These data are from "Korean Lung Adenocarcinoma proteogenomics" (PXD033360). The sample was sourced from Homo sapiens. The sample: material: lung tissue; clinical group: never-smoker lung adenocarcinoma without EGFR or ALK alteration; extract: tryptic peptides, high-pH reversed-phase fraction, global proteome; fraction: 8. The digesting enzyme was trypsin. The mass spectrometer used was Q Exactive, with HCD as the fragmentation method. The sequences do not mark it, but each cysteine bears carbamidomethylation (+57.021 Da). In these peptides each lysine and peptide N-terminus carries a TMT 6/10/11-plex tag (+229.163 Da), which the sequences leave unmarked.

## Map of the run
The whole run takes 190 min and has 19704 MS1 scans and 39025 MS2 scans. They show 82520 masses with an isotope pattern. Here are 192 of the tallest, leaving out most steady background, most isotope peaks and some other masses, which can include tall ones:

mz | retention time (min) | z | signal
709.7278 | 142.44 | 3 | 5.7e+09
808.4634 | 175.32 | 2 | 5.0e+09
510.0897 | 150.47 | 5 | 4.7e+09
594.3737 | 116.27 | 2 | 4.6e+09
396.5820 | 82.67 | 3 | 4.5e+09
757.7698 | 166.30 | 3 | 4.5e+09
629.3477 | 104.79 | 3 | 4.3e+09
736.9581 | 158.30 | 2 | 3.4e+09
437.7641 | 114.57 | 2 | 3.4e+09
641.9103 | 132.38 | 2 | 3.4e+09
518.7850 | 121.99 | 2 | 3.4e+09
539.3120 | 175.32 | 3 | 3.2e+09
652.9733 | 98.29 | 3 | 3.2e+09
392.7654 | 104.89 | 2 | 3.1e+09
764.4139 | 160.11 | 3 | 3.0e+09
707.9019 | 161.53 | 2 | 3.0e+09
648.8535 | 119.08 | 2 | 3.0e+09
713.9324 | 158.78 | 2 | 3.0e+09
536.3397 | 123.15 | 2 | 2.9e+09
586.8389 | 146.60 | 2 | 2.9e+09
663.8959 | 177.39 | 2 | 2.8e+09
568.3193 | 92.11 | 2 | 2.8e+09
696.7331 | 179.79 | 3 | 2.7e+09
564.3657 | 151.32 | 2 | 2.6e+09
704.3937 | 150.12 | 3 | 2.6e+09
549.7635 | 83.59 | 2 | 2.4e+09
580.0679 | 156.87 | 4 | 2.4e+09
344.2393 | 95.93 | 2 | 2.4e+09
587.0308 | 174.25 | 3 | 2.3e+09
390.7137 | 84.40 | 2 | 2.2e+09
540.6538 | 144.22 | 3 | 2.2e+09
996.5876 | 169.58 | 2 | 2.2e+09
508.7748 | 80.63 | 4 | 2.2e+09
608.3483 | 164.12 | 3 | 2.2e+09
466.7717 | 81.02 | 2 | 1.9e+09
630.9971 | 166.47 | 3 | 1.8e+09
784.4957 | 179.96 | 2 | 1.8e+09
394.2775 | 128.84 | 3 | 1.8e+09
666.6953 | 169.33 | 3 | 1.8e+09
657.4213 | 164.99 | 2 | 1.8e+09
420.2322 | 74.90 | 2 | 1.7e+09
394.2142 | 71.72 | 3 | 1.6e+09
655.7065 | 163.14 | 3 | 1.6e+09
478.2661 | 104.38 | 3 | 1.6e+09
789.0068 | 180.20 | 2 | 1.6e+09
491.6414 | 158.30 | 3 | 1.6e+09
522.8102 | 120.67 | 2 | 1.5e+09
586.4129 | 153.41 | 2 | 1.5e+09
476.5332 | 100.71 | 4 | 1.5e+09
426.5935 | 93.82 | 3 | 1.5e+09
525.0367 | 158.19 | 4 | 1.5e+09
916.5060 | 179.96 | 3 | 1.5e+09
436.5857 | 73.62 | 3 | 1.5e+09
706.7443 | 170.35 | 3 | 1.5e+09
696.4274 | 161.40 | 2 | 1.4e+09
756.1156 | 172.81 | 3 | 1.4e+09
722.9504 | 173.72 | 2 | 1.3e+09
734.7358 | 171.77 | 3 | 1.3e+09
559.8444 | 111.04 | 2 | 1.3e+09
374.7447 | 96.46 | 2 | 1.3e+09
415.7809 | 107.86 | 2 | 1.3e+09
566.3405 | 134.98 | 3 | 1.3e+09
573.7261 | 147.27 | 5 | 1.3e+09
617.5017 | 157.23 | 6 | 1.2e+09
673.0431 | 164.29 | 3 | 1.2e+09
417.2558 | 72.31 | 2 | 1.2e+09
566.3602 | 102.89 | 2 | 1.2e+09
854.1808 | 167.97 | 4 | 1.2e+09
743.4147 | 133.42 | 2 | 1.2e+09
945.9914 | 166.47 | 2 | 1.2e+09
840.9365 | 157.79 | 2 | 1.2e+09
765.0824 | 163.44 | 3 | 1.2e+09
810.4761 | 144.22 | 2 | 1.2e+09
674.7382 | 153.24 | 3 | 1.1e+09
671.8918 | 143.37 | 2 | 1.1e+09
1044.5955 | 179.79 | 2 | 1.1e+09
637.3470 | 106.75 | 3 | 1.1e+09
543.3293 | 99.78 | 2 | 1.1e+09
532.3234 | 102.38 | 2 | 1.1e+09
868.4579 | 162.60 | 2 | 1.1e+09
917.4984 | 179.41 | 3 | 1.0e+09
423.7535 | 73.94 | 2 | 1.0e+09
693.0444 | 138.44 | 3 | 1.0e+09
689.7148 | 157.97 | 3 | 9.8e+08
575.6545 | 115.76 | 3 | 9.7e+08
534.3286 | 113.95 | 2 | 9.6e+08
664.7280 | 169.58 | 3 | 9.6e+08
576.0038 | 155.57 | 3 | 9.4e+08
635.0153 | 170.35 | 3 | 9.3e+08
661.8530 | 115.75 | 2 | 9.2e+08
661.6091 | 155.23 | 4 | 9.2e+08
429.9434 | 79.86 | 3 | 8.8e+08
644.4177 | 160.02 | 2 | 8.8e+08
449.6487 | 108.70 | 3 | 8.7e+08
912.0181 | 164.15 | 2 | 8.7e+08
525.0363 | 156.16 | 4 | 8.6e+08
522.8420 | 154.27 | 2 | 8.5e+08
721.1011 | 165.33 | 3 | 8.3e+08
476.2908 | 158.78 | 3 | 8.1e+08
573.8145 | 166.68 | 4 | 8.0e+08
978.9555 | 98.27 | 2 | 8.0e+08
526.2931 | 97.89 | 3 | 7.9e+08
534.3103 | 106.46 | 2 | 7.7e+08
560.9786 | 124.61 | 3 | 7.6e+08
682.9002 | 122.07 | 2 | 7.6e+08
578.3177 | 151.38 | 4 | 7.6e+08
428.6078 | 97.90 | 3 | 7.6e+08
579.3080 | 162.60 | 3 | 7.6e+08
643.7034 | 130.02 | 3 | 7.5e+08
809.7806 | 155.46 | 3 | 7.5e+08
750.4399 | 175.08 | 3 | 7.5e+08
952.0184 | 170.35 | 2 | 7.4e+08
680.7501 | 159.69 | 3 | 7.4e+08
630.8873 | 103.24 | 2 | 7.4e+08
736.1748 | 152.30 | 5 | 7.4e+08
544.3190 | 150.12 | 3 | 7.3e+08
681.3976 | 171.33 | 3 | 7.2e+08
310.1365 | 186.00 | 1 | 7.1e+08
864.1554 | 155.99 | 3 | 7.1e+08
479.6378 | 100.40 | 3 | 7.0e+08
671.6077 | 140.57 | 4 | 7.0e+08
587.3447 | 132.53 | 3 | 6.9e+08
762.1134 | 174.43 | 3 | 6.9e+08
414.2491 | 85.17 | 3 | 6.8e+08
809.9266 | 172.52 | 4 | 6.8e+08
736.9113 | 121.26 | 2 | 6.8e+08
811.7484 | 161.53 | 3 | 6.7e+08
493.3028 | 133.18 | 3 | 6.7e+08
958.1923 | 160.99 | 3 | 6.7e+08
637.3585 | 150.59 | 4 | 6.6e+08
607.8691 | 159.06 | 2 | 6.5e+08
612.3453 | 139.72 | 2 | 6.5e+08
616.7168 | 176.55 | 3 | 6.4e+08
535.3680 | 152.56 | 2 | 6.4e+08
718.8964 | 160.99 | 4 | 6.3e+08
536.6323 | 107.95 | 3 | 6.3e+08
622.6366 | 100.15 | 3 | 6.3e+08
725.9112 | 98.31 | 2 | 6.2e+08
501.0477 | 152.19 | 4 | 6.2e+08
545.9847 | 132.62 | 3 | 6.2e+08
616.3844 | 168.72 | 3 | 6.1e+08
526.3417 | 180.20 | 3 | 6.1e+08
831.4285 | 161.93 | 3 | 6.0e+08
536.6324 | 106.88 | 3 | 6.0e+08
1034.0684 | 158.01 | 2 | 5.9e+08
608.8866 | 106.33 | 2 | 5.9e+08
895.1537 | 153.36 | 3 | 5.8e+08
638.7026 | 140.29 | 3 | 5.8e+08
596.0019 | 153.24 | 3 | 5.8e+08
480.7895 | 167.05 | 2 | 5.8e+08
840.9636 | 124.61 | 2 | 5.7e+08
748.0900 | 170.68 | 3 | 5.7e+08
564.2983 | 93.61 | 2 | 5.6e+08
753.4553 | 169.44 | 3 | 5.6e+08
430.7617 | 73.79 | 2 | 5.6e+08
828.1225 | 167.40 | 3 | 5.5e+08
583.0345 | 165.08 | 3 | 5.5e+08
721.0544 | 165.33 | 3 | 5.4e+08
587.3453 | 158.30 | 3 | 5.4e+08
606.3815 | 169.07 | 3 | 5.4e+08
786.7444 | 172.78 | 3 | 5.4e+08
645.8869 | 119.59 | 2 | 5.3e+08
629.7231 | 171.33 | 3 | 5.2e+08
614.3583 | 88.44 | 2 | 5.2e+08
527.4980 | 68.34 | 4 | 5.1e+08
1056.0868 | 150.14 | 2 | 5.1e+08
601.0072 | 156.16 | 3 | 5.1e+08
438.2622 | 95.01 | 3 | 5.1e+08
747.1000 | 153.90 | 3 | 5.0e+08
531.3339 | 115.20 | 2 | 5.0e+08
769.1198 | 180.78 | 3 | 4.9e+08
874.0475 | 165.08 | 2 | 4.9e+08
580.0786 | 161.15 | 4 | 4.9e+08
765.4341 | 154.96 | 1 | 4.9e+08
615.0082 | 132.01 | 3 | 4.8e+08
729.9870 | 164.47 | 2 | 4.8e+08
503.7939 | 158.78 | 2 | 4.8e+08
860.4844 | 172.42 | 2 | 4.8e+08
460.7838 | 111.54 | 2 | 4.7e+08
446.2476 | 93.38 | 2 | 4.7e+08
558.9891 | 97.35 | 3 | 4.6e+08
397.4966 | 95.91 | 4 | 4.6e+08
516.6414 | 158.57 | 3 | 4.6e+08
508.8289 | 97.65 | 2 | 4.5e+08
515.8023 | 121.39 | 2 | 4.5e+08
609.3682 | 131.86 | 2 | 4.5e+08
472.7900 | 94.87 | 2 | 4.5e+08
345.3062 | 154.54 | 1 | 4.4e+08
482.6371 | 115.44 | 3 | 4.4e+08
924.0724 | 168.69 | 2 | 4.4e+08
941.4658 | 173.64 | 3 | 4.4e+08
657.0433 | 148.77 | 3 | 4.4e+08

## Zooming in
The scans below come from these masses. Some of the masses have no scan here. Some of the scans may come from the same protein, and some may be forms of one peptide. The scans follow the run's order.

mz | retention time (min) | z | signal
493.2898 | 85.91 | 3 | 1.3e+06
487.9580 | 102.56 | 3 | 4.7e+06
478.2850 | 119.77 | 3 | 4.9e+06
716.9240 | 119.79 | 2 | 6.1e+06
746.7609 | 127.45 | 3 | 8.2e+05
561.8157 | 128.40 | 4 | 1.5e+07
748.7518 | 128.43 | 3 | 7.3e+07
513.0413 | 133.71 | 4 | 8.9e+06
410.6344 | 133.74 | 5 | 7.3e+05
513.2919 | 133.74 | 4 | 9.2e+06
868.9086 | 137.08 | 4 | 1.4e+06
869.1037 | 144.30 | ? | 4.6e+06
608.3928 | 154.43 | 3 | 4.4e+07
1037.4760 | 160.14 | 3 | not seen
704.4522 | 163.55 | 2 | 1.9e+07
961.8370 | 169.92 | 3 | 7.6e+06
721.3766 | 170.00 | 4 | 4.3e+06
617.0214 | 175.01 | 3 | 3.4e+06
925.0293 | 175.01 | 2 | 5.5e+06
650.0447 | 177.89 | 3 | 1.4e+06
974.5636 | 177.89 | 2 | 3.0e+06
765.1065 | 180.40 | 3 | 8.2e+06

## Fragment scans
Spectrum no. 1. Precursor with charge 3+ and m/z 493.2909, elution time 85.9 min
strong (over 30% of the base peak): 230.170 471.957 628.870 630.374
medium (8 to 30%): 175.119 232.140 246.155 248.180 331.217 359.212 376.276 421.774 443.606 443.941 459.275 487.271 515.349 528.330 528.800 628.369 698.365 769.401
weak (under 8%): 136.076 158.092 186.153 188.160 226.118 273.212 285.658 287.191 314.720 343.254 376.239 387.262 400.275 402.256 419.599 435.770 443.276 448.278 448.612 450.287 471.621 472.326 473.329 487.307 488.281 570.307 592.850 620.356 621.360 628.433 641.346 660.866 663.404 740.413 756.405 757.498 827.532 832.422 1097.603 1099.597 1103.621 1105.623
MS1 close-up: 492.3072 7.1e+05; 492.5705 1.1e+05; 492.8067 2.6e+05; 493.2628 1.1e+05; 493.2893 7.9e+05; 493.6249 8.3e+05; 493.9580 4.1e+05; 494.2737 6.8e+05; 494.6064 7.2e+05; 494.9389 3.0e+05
Best hit: EQM[+15.9949]AGALRK (95%)
From: KN motif and ankyrin repeat domain-containing protein 2 (KANK2, Q63ZY3)
Assigned peaks: 376.276 [y1], 387.262 [y5(2+)], 359.212 [b1], 487.271 [b2], 515.349 [y2-17], 628.433 [y3-17], 314.720 [y3-17(2+)], 827.532 [y6-17], 570.307 [b3-64], 641.346 [b4-64], 698.365 [b5-64], 769.401 [b6-64], 331.217 [a1], 459.275 [a2], 471.957 [precursor-64(3+)], 230.170 [tag ion]

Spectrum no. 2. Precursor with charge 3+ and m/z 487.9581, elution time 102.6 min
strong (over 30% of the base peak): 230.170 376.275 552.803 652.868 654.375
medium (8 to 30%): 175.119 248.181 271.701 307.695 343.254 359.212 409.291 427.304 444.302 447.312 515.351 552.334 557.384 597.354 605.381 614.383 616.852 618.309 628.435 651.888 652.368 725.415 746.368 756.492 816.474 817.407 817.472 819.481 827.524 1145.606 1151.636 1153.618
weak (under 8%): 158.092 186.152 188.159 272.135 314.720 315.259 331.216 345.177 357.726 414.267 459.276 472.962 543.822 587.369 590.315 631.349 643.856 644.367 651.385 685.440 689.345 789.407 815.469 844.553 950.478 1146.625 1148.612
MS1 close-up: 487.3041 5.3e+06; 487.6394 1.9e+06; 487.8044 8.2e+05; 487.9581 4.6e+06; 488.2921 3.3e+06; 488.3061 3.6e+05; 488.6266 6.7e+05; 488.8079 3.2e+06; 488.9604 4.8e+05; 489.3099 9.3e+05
Best hit: EQMAGALRK (99%)
From: KN motif and ankyrin repeat domain-containing protein 2 (KANK2, Q63ZY3)
Assigned peaks: 376.275 [y1], 844.553 [y6], 552.334 [y8(2+)], 359.212 [b1], 618.309 [b3], 689.345 [b4], 746.368 [b5], 817.407 [b6], 515.351 [y2-17], 628.435 [y3-17], 314.720 [y3-17(2+)], 756.492 [y5-17], 827.524 [y6-17], 414.267 [y6-17(2+)], 543.822 [y8-17(2+)], 331.216 [a1], 459.276 [a2], 590.315 [a3], 789.407 [a6], 230.170 [tag ion]

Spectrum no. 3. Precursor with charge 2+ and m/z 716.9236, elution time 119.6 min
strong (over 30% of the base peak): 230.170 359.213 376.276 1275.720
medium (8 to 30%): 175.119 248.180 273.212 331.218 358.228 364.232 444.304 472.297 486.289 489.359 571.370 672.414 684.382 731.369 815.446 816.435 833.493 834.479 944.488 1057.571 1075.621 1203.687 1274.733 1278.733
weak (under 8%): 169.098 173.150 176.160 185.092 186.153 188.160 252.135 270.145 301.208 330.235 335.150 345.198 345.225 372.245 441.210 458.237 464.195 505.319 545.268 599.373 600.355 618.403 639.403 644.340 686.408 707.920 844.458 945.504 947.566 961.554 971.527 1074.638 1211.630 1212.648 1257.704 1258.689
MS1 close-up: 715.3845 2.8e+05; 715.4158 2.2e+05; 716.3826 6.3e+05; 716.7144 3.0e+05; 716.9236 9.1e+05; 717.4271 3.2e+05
Best hit: QQISELEK (99%)
From: Unconventional myosin-Vc (MYO5C, Q9NQX4)
Assigned peaks: 376.276 [y1], 505.319 [y2], 618.403 [y3], 834.479 [y5], 947.566 [y6], 1075.621 [y7], 358.228 [b1], 486.289 [b2], 599.373 [b3], 686.408 [b4], 815.446 [b5], 1057.571 [b7], 330.235 [a1], 707.920 [precursor-18(2+)], 230.170 [tag ion]

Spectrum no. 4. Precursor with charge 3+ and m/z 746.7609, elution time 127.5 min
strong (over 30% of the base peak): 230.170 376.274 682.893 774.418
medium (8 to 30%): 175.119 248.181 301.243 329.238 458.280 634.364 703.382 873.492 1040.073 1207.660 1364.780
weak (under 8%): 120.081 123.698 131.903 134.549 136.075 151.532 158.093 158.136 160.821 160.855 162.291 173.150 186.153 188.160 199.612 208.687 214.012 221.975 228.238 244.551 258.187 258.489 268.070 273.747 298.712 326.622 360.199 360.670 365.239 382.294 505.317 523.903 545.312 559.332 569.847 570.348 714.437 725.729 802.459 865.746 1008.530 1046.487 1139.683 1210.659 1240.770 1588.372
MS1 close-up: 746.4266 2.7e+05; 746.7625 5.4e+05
Best hit: VESTGAVPEFKEEK picked at isotope +1 (99%)
From: Hydroxysteroid dehydrogenase-like protein 2 (HSDL2, Q6YN16)
Assigned peaks: 376.274 [y1], 505.317 [y2], 634.364 [y3], 569.847 [y5(2+)], 1364.780 [y7], 682.893 [y7(2+)], 329.238 [b1], 458.280 [b2], 545.312 [b3], 703.382 [b5], 774.418 [b6], 873.492 [b7], 802.459 [b11(2+)], 301.243 [a1], 120.081 [imm F], 230.170 [tag ion], 570.348 [y5(2+) isotope]

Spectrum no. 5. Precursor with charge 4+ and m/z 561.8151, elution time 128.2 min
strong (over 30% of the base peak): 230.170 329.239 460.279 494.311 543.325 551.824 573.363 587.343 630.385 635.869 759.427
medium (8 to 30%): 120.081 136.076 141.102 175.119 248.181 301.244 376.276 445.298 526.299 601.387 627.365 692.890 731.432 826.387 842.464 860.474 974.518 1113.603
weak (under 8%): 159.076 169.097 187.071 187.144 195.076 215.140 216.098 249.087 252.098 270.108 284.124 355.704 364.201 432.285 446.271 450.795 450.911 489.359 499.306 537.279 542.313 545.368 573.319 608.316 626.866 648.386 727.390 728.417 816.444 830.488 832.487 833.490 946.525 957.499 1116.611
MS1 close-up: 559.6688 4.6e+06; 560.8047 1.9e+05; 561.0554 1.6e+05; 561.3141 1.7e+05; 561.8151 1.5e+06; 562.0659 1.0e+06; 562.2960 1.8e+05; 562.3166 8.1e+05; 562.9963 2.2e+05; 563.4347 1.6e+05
Best hit: VMLGETNPADSKPGTIR (99%)
From: Nucleoside diphosphate kinase B (NME2, P22392) (or a close relative)
Assigned peaks: 175.119 [y1], 446.271 [y4], 543.325 [y5], 450.795 [y6(2+)], 494.311 [y7(2+)], 551.824 [y8(2+)], 587.343 [y9(2+)], 635.869 [y10(2+)], 692.890 [y11(2+)], 329.239 [b1], 460.279 [b2], 573.363 [b3], 630.385 [b4], 759.427 [b5], 860.474 [b6], 974.518 [b7], 526.299 [y5-17], 626.866 [y10-18(2+)], 842.464 [b6-18], 957.499 [b7-17], 301.244 [a1], 432.285 [a2], 545.368 [a3], 731.432 [a5], 946.525 [a7], 141.102 [internal PA-28], 159.076 [internal GT], 169.097 [internal PA], 187.071 [internal GE], 187.144 [internal TI-28], 215.140 [internal TI], 216.098 [internal TN], 284.124 [internal PAD], 445.298 [internal SK], 728.417 [internal PADSK], 230.170 [tag ion], 627.365 [y10-18(2+) isotope]

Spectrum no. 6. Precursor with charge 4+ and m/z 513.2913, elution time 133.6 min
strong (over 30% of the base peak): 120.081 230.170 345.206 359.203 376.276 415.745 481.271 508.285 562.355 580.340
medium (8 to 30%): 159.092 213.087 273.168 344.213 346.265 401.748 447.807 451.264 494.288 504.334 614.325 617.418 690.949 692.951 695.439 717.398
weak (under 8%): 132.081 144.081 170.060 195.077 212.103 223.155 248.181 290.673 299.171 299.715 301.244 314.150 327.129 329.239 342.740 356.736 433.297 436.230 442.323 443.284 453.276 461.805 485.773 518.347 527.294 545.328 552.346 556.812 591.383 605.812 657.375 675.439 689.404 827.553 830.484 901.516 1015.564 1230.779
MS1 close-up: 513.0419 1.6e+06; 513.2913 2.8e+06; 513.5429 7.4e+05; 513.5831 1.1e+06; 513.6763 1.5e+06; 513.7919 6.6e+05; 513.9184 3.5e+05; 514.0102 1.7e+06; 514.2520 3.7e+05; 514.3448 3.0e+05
Best hit: NHVHIANPDFIWK picked at isotope +1 (99%)
From: Protein mono-ADP-ribosyltransferase PARP4 (PARP4, Q9UKK3)
Assigned peaks: 376.276 [y1], 562.355 [y2], 675.439 [y3], 344.213 [b1], 481.271 [b2], 580.340 [b3], 290.673 [b3(2+)], 717.398 [b4], 359.203 [b4(2+)], 830.484 [b5], 415.745 [b5(2+)], 901.516 [b6], 451.264 [b6(2+)], 1015.564 [b7], 508.285 [b7(2+)], 556.812 [b8(2+)], 614.325 [b9(2+)], 545.328 [y2-17], 273.168 [y2-17(2+)], 605.812 [b9-17(2+)], 453.276 [a2], 552.346 [a3], 689.404 [a4], 212.103 [internal NP], 213.087 [internal PD], 299.171 [internal IAN], 327.129 [internal NPD], 436.230 [internal HIAN], 120.081 [imm F], 159.092 [imm W], 230.170 [tag ion]

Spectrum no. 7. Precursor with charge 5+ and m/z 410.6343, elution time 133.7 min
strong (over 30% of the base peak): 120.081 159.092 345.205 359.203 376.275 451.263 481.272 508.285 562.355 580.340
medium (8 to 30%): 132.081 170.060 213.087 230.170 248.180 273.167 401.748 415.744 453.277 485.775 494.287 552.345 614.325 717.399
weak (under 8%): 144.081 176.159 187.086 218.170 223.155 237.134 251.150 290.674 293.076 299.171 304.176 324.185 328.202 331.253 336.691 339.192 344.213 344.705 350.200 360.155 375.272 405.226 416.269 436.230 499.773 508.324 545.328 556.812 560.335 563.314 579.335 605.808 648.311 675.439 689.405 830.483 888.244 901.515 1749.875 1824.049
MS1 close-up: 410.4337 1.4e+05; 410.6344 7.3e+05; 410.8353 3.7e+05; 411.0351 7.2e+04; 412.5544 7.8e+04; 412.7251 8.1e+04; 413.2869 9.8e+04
Best hit: NHVHIANPDFIWK (99%)
From: Protein mono-ADP-ribosyltransferase PARP4 (PARP4, Q9UKK3)
Assigned peaks: 376.275 [y1], 562.355 [y2], 675.439 [y3], 344.213 [b1], 481.272 [b2], 580.340 [b3], 290.674 [b3(2+)], 717.399 [b4], 359.203 [b4(2+)], 830.483 [b5], 415.744 [b5(2+)], 901.515 [b6], 451.263 [b6(2+)], 508.285 [b7(2+)], 339.192 [b7(3+)], 556.812 [b8(2+)], 614.325 [b9(2+)], 545.328 [y2-17], 273.167 [y2-17(2+)], 563.314 [b3-17], 350.200 [b4-18(2+)], 499.773 [b7-17(2+)], 605.808 [b9-17(2+)], 453.277 [a2], 552.345 [a3], 689.405 [a4], 213.087 [internal PD], 223.155 [internal HI-28], 237.134 [internal HV], 251.150 [internal HI], 299.171 [internal IAN], 360.155 [internal PDF], 436.230 [internal HIAN], 120.081 [imm F], 159.092 [imm W], 230.170 [tag ion]

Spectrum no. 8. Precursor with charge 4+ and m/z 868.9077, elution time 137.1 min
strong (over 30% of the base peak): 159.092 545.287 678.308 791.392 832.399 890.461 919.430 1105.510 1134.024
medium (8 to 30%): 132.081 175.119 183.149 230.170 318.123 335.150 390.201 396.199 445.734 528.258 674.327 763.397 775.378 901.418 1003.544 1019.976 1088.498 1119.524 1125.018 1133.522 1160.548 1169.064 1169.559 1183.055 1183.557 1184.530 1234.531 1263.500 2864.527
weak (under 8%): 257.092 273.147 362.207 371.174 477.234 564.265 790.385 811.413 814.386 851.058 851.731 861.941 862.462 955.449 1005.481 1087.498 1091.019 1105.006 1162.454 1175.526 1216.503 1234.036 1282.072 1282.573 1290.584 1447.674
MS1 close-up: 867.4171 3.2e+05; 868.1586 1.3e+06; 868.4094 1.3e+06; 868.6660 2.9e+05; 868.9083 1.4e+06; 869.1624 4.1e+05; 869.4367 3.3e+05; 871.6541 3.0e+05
Best hit: CSSNLVLTGSSERECQGNGVWSGTEPICR picked at isotope +3 (98%)
From: Complement C2 (C2, P06681)
Assigned peaks: 175.119 [y1], 335.150 [y2], 545.287 [y4], 273.147 [y4(2+)], 674.327 [y5], 775.378 [y6], 832.399 [y7], 919.430 [y8], 1105.510 [y9], 1234.036 [y22(2+)], 1290.584 [y23(2+)], 390.201 [b1], 477.234 [b2], 564.265 [b3], 678.308 [b4], 791.392 [b5], 890.461 [b6], 1003.544 [b7], 955.449 [b15(2+)], 1105.006 [b18(2+)], 1133.522 [b19(2+)], 1183.055 [b20(2+)], 318.123 [y2-17], 528.258 [y4-17], 814.386 [y7-18], 901.418 [y8-18], 1087.498 [y9-18], 1282.072 [y23-17(2+)], 1125.018 [b19-17(2+)], 362.207 [a1], 763.397 [a5], 862.462 [a6], 371.174 [internal PIC], 159.092 [imm W], 230.170 [tag ion], 1088.498 [y9-18 isotope], 1134.024 [b19(2+) isotope], 1183.557 [b20(2+) isotope], 1234.531 [y22(2+) isotope], 1282.573 [y23-17(2+) isotope]

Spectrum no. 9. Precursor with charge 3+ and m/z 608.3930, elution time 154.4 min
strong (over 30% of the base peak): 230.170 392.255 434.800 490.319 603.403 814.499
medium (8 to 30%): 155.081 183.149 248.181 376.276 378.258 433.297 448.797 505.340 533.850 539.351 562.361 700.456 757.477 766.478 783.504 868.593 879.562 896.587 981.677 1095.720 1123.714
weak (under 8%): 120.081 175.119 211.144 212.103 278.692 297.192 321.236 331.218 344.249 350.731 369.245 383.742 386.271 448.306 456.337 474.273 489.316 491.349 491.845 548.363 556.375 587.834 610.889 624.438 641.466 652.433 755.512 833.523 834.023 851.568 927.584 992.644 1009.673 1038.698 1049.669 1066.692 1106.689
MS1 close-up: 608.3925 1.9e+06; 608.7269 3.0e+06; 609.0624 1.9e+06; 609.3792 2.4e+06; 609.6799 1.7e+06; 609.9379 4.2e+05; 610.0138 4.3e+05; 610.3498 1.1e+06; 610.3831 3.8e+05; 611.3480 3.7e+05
Best hit: RLGINLLGGPLGGK (99%)
From: Serine/threonine-protein kinase Nek9 (NEK9, Q8TD19)
Assigned peaks: 376.276 [y1], 433.297 [y2], 490.319 [y3], 603.403 [y4], 700.456 [y5], 350.731 [y5(2+)], 757.477 [y6], 814.499 [y7], 927.584 [y8], 386.271 [b1], 556.375 [b3], 278.692 [b3(2+)], 783.504 [b5], 392.255 [b5(2+)], 896.587 [b6], 448.797 [b6(2+)], 1009.673 [b7], 505.340 [b7(2+)], 1066.692 [b8], 533.850 [b8(2+)], 1123.714 [b9], 562.361 [b9(2+)], 610.889 [b10(2+)], 539.351 [b3-17], 652.433 [b4-17], 766.478 [b5-17], 383.742 [b5-17(2+)], 879.562 [b6-17], 992.644 [b7-17], 1049.669 [b8-17], 1106.689 [b9-17], 755.512 [a5], 868.593 [a6], 981.677 [a7], 1038.698 [a8], 1095.720 [a9], 155.081 [internal GP], 183.149 [internal PL-28], 211.144 [internal PL], 212.103 [internal GGP], 230.170 [tag ion]

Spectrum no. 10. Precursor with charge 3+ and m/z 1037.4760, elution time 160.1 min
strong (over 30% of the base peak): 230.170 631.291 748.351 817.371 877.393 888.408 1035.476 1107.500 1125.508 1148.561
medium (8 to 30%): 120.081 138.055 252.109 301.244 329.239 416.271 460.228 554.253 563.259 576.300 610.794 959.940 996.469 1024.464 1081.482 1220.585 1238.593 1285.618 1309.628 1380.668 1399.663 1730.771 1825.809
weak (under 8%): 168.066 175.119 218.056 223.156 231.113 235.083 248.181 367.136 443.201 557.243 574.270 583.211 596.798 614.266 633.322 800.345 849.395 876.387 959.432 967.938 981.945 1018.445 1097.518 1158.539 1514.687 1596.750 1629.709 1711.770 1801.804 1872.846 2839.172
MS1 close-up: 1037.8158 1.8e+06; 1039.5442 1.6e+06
Best hit: VSCGDEFTIAATDDNHIFAWGNGGNGR (99%)
From: Serine/threonine-protein kinase Nek9 (NEK9, Q8TD19)
Assigned peaks: 175.119 [y1], 460.228 [y5], 574.270 [y6], 631.291 [y7], 817.371 [y8], 888.408 [y9], 1035.476 [y10], 1148.561 [y11], 1285.618 [y12], 1399.663 [y13], 1514.687 [y14], 1629.709 [y15], 1730.771 [y16], 1801.804 [y17], 1872.846 [y18], 329.239 [b1], 416.271 [b2], 576.300 [b3], 633.322 [b4], 748.351 [b5], 877.393 [b6], 1024.464 [b7], 1125.508 [b8], 1238.593 [b9], 1309.628 [b10], 1380.668 [b11], 1596.750 [b13], 1711.770 [b14], 1825.809 [b15], 981.945 [b16(2+)], 443.201 [y5-17], 557.243 [y6-17], 614.266 [y7-17], 800.345 [y8-17], 1018.445 [y10-17], 1107.500 [b8-18], 1220.585 [b9-18], 301.244 [a1], 849.395 [a6], 996.469 [a7], 1097.518 [a8], 252.109 [internal NH], 367.136 [internal DNH], 120.081 [imm F], 230.170 [tag ion]

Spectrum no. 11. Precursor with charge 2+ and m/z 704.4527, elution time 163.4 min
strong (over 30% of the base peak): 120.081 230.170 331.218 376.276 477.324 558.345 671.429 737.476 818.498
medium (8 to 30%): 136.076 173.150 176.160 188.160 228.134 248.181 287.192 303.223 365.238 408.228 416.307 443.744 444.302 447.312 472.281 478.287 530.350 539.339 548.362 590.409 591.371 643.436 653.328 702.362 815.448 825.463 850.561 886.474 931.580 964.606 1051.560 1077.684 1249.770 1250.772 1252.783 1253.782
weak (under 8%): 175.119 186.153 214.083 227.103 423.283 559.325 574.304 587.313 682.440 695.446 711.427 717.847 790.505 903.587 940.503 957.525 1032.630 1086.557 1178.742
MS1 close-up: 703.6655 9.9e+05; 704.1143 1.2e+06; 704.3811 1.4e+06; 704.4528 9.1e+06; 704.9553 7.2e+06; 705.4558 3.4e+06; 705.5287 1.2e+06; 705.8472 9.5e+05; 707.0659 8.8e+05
Best hit: TLNIFLTK (99%)
From: Serine/threonine-protein kinase Nek9 (NEK9, Q8TD19)
Assigned peaks: 376.276 [y1], 477.324 [y2], 590.409 [y3], 737.476 [y4], 850.561 [y5], 964.606 [y6], 1077.684 [y7], 331.218 [b1], 444.302 [b2], 558.345 [b3], 671.429 [b4], 818.498 [b5], 931.580 [b6], 1032.630 [b7], 303.223 [a1], 416.307 [a2], 530.350 [a3], 643.436 [a4], 790.505 [a5], 903.587 [a6], 695.446 [precursor-18(2+)], 228.134 [internal LN], 120.081 [imm F], 230.170 [tag ion]

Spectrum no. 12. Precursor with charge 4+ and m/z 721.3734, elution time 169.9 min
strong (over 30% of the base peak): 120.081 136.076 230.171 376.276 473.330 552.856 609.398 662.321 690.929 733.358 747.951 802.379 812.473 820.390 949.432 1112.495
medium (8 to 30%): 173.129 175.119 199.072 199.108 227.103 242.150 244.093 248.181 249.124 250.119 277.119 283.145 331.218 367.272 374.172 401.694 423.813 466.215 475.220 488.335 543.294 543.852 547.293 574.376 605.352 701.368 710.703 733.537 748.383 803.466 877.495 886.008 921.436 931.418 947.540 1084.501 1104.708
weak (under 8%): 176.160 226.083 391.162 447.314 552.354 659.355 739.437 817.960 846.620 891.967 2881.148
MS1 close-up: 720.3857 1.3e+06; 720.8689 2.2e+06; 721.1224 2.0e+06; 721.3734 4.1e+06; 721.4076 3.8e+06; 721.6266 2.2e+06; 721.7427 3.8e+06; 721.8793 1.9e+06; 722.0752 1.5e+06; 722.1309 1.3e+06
Best hit: TSEDASEYFENYIEELKK (90%)
From: Protein mono-ADP-ribosyltransferase PARP4 (PARP4, Q9UKK3)
Assigned peaks: 376.276 [y1], 733.537 [y2], 367.272 [y2(2+)], 846.620 [y3], 423.813 [y3(2+)], 488.335 [y4(2+)], 1104.708 [y5], 552.856 [y5(2+)], 609.398 [y6(2+)], 690.929 [y7(2+)], 747.951 [y8(2+)], 812.473 [y9(2+)], 886.008 [y10(2+)], 331.218 [b1], 547.293 [b3], 662.321 [b4], 733.358 [b5], 820.390 [b6], 949.432 [b7], 1112.495 [b8], 543.852 [y5-18(2+)], 739.437 [y8-17(2+)], 803.466 [y9-18(2+)], 877.495 [y10-17(2+)], 802.379 [b6-18], 931.418 [b7-18], 921.436 [a7], 1084.501 [a8], 226.083 [internal EN-18], 244.093 [internal EN], 249.124 [internal FE-28], 277.119 [internal FE], 391.162 [internal FEN], 120.081 [imm F], 136.076 [imm Y], 230.171 [tag ion]

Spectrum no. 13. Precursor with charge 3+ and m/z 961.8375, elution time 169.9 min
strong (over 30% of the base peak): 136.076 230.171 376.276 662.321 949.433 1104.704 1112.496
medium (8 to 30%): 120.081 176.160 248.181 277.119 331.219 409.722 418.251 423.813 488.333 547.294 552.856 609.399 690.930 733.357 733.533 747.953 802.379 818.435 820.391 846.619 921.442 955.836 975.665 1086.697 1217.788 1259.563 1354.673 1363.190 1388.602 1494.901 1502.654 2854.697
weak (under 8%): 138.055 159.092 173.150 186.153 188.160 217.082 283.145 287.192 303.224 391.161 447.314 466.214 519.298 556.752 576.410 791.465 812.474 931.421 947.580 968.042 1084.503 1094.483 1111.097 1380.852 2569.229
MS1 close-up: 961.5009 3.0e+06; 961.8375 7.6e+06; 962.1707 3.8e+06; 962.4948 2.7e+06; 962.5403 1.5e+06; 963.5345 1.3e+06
Best hit: TSEDASEYFENYIEELKK picked at isotope +1 (99%)
From: Protein mono-ADP-ribosyltransferase PARP4 (PARP4, Q9UKK3)
Assigned peaks: 376.276 [y1], 733.533 [y2], 846.619 [y3], 423.813 [y3(2+)], 975.665 [y4], 488.333 [y4(2+)], 1104.704 [y5], 552.856 [y5(2+)], 1217.788 [y6], 609.399 [y6(2+)], 1380.852 [y7], 690.930 [y7(2+)], 1494.901 [y8], 747.953 [y8(2+)], 812.474 [y9(2+)], 1111.097 [y14(2+)], 331.219 [b1], 418.251 [b2], 547.294 [b3], 662.321 [b4], 733.357 [b5], 820.391 [b6], 949.433 [b7], 1112.496 [b8], 1259.563 [b9], 1388.602 [b10], 1502.654 [b11], 1086.697 [y5-18], 802.379 [b6-18], 931.421 [b7-18], 1094.483 [b8-18], 303.224 [a1], 519.298 [a3], 921.442 [a7], 1084.503 [a8], 955.836 [precursor-17(3+)], 217.082 [internal SE], 277.119 [internal FE], 391.161 [internal FEN], 120.081 [imm F], 136.076 [imm Y], 230.171 [tag ion]

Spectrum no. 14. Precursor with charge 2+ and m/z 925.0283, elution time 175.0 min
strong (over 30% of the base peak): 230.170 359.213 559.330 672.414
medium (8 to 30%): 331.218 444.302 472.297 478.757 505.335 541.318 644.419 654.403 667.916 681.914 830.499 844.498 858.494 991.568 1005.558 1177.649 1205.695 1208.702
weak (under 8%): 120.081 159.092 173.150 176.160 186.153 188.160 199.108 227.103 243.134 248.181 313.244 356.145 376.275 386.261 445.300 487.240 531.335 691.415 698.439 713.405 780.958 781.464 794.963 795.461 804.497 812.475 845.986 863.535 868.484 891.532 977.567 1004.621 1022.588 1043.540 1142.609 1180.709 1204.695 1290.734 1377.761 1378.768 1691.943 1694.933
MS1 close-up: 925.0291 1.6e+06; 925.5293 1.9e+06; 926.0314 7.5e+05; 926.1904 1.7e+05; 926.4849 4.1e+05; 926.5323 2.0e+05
Best hit: EISLWFKPEEL (99%)
From: Nucleoside diphosphate kinase B (NME2, P22392)
Assigned peaks: 487.240 [y4], 844.498 [y5], 991.568 [y6], 1177.649 [y7], 1290.734 [y8], 1377.761 [y9], 359.213 [b1], 472.297 [b2], 559.330 [b3], 672.414 [b4], 858.494 [b5], 1005.558 [b6], 681.914 [b7(2+)], 794.963 [b9(2+)], 243.134 [y2-18], 541.318 [b3-18], 654.403 [b4-18], 331.218 [a1], 444.302 [a2], 531.335 [a3], 644.419 [a4], 830.499 [a5], 977.567 [a6], 199.108 [internal PE-28], 227.103 [internal PE], 356.145 [internal PEE], 505.335 [internal FK], 691.415 [internal WFK], 713.405 [internal KPEE], 804.497 [internal LWFK], 120.081 [imm F], 159.092 [imm W], 230.170 [tag ion], 795.461 [b9(2+) isotope], 1378.768 [y9 isotope]

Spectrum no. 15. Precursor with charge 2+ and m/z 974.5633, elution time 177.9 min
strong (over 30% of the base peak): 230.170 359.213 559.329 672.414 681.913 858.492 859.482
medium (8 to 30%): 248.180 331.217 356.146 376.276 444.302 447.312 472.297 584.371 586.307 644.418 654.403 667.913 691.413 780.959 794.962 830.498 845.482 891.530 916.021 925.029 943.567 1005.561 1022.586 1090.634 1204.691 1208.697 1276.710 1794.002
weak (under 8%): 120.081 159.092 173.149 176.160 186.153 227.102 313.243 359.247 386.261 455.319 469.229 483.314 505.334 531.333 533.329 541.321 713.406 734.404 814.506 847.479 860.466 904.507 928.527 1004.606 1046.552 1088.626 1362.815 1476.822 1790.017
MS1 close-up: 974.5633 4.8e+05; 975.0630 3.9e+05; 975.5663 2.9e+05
Relative to scan 14, the neutral mass is about 99.07 Da heavier. Shared peaks include scan 14's b1, b2, b3, b4, b5, b6, b7(2+) and b9(2+). Moved by the same mass: that scan's y4 to 586.307 (y5 here), y5 to 943.567 (y6 here), y6 to 1090.634 (y7 here), y7 to 1276.710 (y8 here), y9 to 1476.822 (y10 here).
Best hit: EISLWFKPEELV (99%)
From: Nucleoside diphosphate kinase B (NME2, P22392)
Assigned peaks: 586.307 [y5], 943.567 [y6], 1090.634 [y7], 1276.710 [y8], 1476.822 [y10], 359.213 [b1], 472.297 [b2], 559.329 [b3], 672.414 [b4], 858.492 [b5], 1005.561 [b6], 1362.815 [b7], 681.913 [b7(2+)], 794.962 [b9(2+)], 859.482 [b10(2+)], 916.021 [b11(2+)], 541.321 [b3-18], 654.403 [b4-18], 331.217 [a1], 444.302 [a2], 531.333 [a3], 644.418 [a4], 830.498 [a5], 227.102 [internal PE], 356.146 [internal PEE], 455.319 [internal KP], 469.229 [internal PEEL], 505.334 [internal FK], 691.413 [internal WFK], 713.406 [internal KPEE], 120.081 [imm F], 159.092 [imm W], 230.170 [tag ion]

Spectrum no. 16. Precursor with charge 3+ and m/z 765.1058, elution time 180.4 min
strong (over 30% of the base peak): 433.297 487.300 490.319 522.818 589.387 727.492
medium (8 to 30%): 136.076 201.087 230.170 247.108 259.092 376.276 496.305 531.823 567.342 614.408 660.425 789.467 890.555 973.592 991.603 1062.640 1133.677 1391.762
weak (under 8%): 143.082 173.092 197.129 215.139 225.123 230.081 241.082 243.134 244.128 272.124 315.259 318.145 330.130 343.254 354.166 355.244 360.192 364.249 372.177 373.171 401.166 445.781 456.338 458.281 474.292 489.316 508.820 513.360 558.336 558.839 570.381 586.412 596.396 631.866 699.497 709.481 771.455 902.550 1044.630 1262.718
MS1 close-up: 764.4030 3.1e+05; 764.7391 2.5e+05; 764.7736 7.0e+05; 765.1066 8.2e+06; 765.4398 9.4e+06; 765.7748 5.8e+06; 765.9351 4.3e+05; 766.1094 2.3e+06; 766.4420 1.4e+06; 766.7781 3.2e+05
Best hit: LLGTIYTAAEEIEAVGGK (99%)
From: Hydroxysteroid dehydrogenase-like protein 2 (HSDL2, Q6YN16)
Assigned peaks: 376.276 [y1], 433.297 [y2], 490.319 [y3], 589.387 [y4], 660.425 [y5], 789.467 [y6], 902.550 [y7], 343.254 [b1], 456.338 [b2], 513.360 [b3], 614.408 [b4], 727.492 [b5], 890.555 [b6], 991.603 [b7], 1062.640 [b8], 1133.677 [b9], 1262.718 [b10], 1391.762 [b11], 771.455 [y6-18], 596.396 [b4-18], 709.481 [b5-18], 973.592 [b7-18], 1044.630 [b8-18], 315.259 [a1], 586.412 [a4], 699.497 [a5], 143.082 [internal AA], 173.092 [internal TA], 197.129 [internal TI-18], 201.087 [internal AE], 215.139 [internal TI], 225.123 [internal EI-18], 241.082 [internal EE-18], 243.134 [internal EI], 244.128 [internal TAA], 259.092 [internal EE], 272.124 [internal AAE], 330.130 [internal AEE], 354.166 [internal EEI-18], 372.177 [internal EEI], 373.171 [internal TAAE], 401.166 [internal AAEE], 136.076 [imm Y], 230.170 [tag ion]

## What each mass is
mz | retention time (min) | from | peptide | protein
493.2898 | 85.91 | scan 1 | EQM[+15.9949]AGALRK | KANK2
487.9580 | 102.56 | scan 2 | EQMAGALRK | KANK2
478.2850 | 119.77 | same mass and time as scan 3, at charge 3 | QQISELEK | MYO5C
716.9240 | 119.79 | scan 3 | QQISELEK | MYO5C
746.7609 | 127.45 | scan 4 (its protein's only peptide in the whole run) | VESTGAVPEFKEEK picked at isotope +1 | HSDL2 (rests on one peptide)
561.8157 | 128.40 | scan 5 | VMLGETNPADSKPGTIR | NME2 (or a close relative)
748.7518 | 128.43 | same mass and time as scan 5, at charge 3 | VMLGETNPADSKPGTIR | NME2 (or a close relative)
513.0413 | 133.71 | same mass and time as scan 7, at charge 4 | NHVHIANPDFIWK | PARP4
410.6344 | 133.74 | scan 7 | NHVHIANPDFIWK | PARP4
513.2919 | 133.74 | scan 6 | NHVHIANPDFIWK picked at isotope +1 | PARP4
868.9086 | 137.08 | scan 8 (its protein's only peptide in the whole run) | CSSNLVLTGSSERECQGNGVWSGTEPICR picked at isotope +3 | C2 (rests on one peptide)
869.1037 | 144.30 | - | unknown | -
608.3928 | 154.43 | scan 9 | RLGINLLGGPLGGK | NEK9
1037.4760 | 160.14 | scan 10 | VSCGDEFTIAATDDNHIFAWGNGGNGR | NEK9
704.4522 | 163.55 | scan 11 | TLNIFLTK | NEK9
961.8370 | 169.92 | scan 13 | TSEDASEYFENYIEELKK picked at isotope +1 | PARP4
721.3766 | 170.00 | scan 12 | TSEDASEYFENYIEELKK | PARP4
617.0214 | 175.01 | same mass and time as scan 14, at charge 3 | EISLWFKPEEL | NME2
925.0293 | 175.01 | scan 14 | EISLWFKPEEL | NME2
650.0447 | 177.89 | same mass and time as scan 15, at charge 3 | EISLWFKPEELV | NME2
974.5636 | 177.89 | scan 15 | EISLWFKPEELV | NME2
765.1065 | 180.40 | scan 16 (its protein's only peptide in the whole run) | LLGTIYTAAEEIEAVGGK | HSDL2 (rests on one peptide)

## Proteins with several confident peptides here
- Scans 4 and 16: 2 peptides of Hydroxysteroid dehydrogenase-like protein 2 (HSDL2, Q6YN16). These scans cover residues 50-67 and 285-298 of its 418 residues.
- Scans 5, 14 and 15: 3 peptides of Nucleoside diphosphate kinase B (NME2, P22392). These scans cover residues 89-105 and 129-140 of its 152 residues. 1 of the peptides could also come from a close relative.
- Scans 6, 7, 12 and 13: 2 peptides of Protein mono-ADP-ribosyltransferase PARP4 (PARP4, Q9UKK3). These scans cover residues 67-79 and 207-224 of its 1724 residues.
- Scans 9, 10 and 11: 3 peptides of Serine/threonine-protein kinase Nek9 (NEK9, Q8TD19). These scans cover residues 179-186, 637-650 and 655-681 of its 979 residues.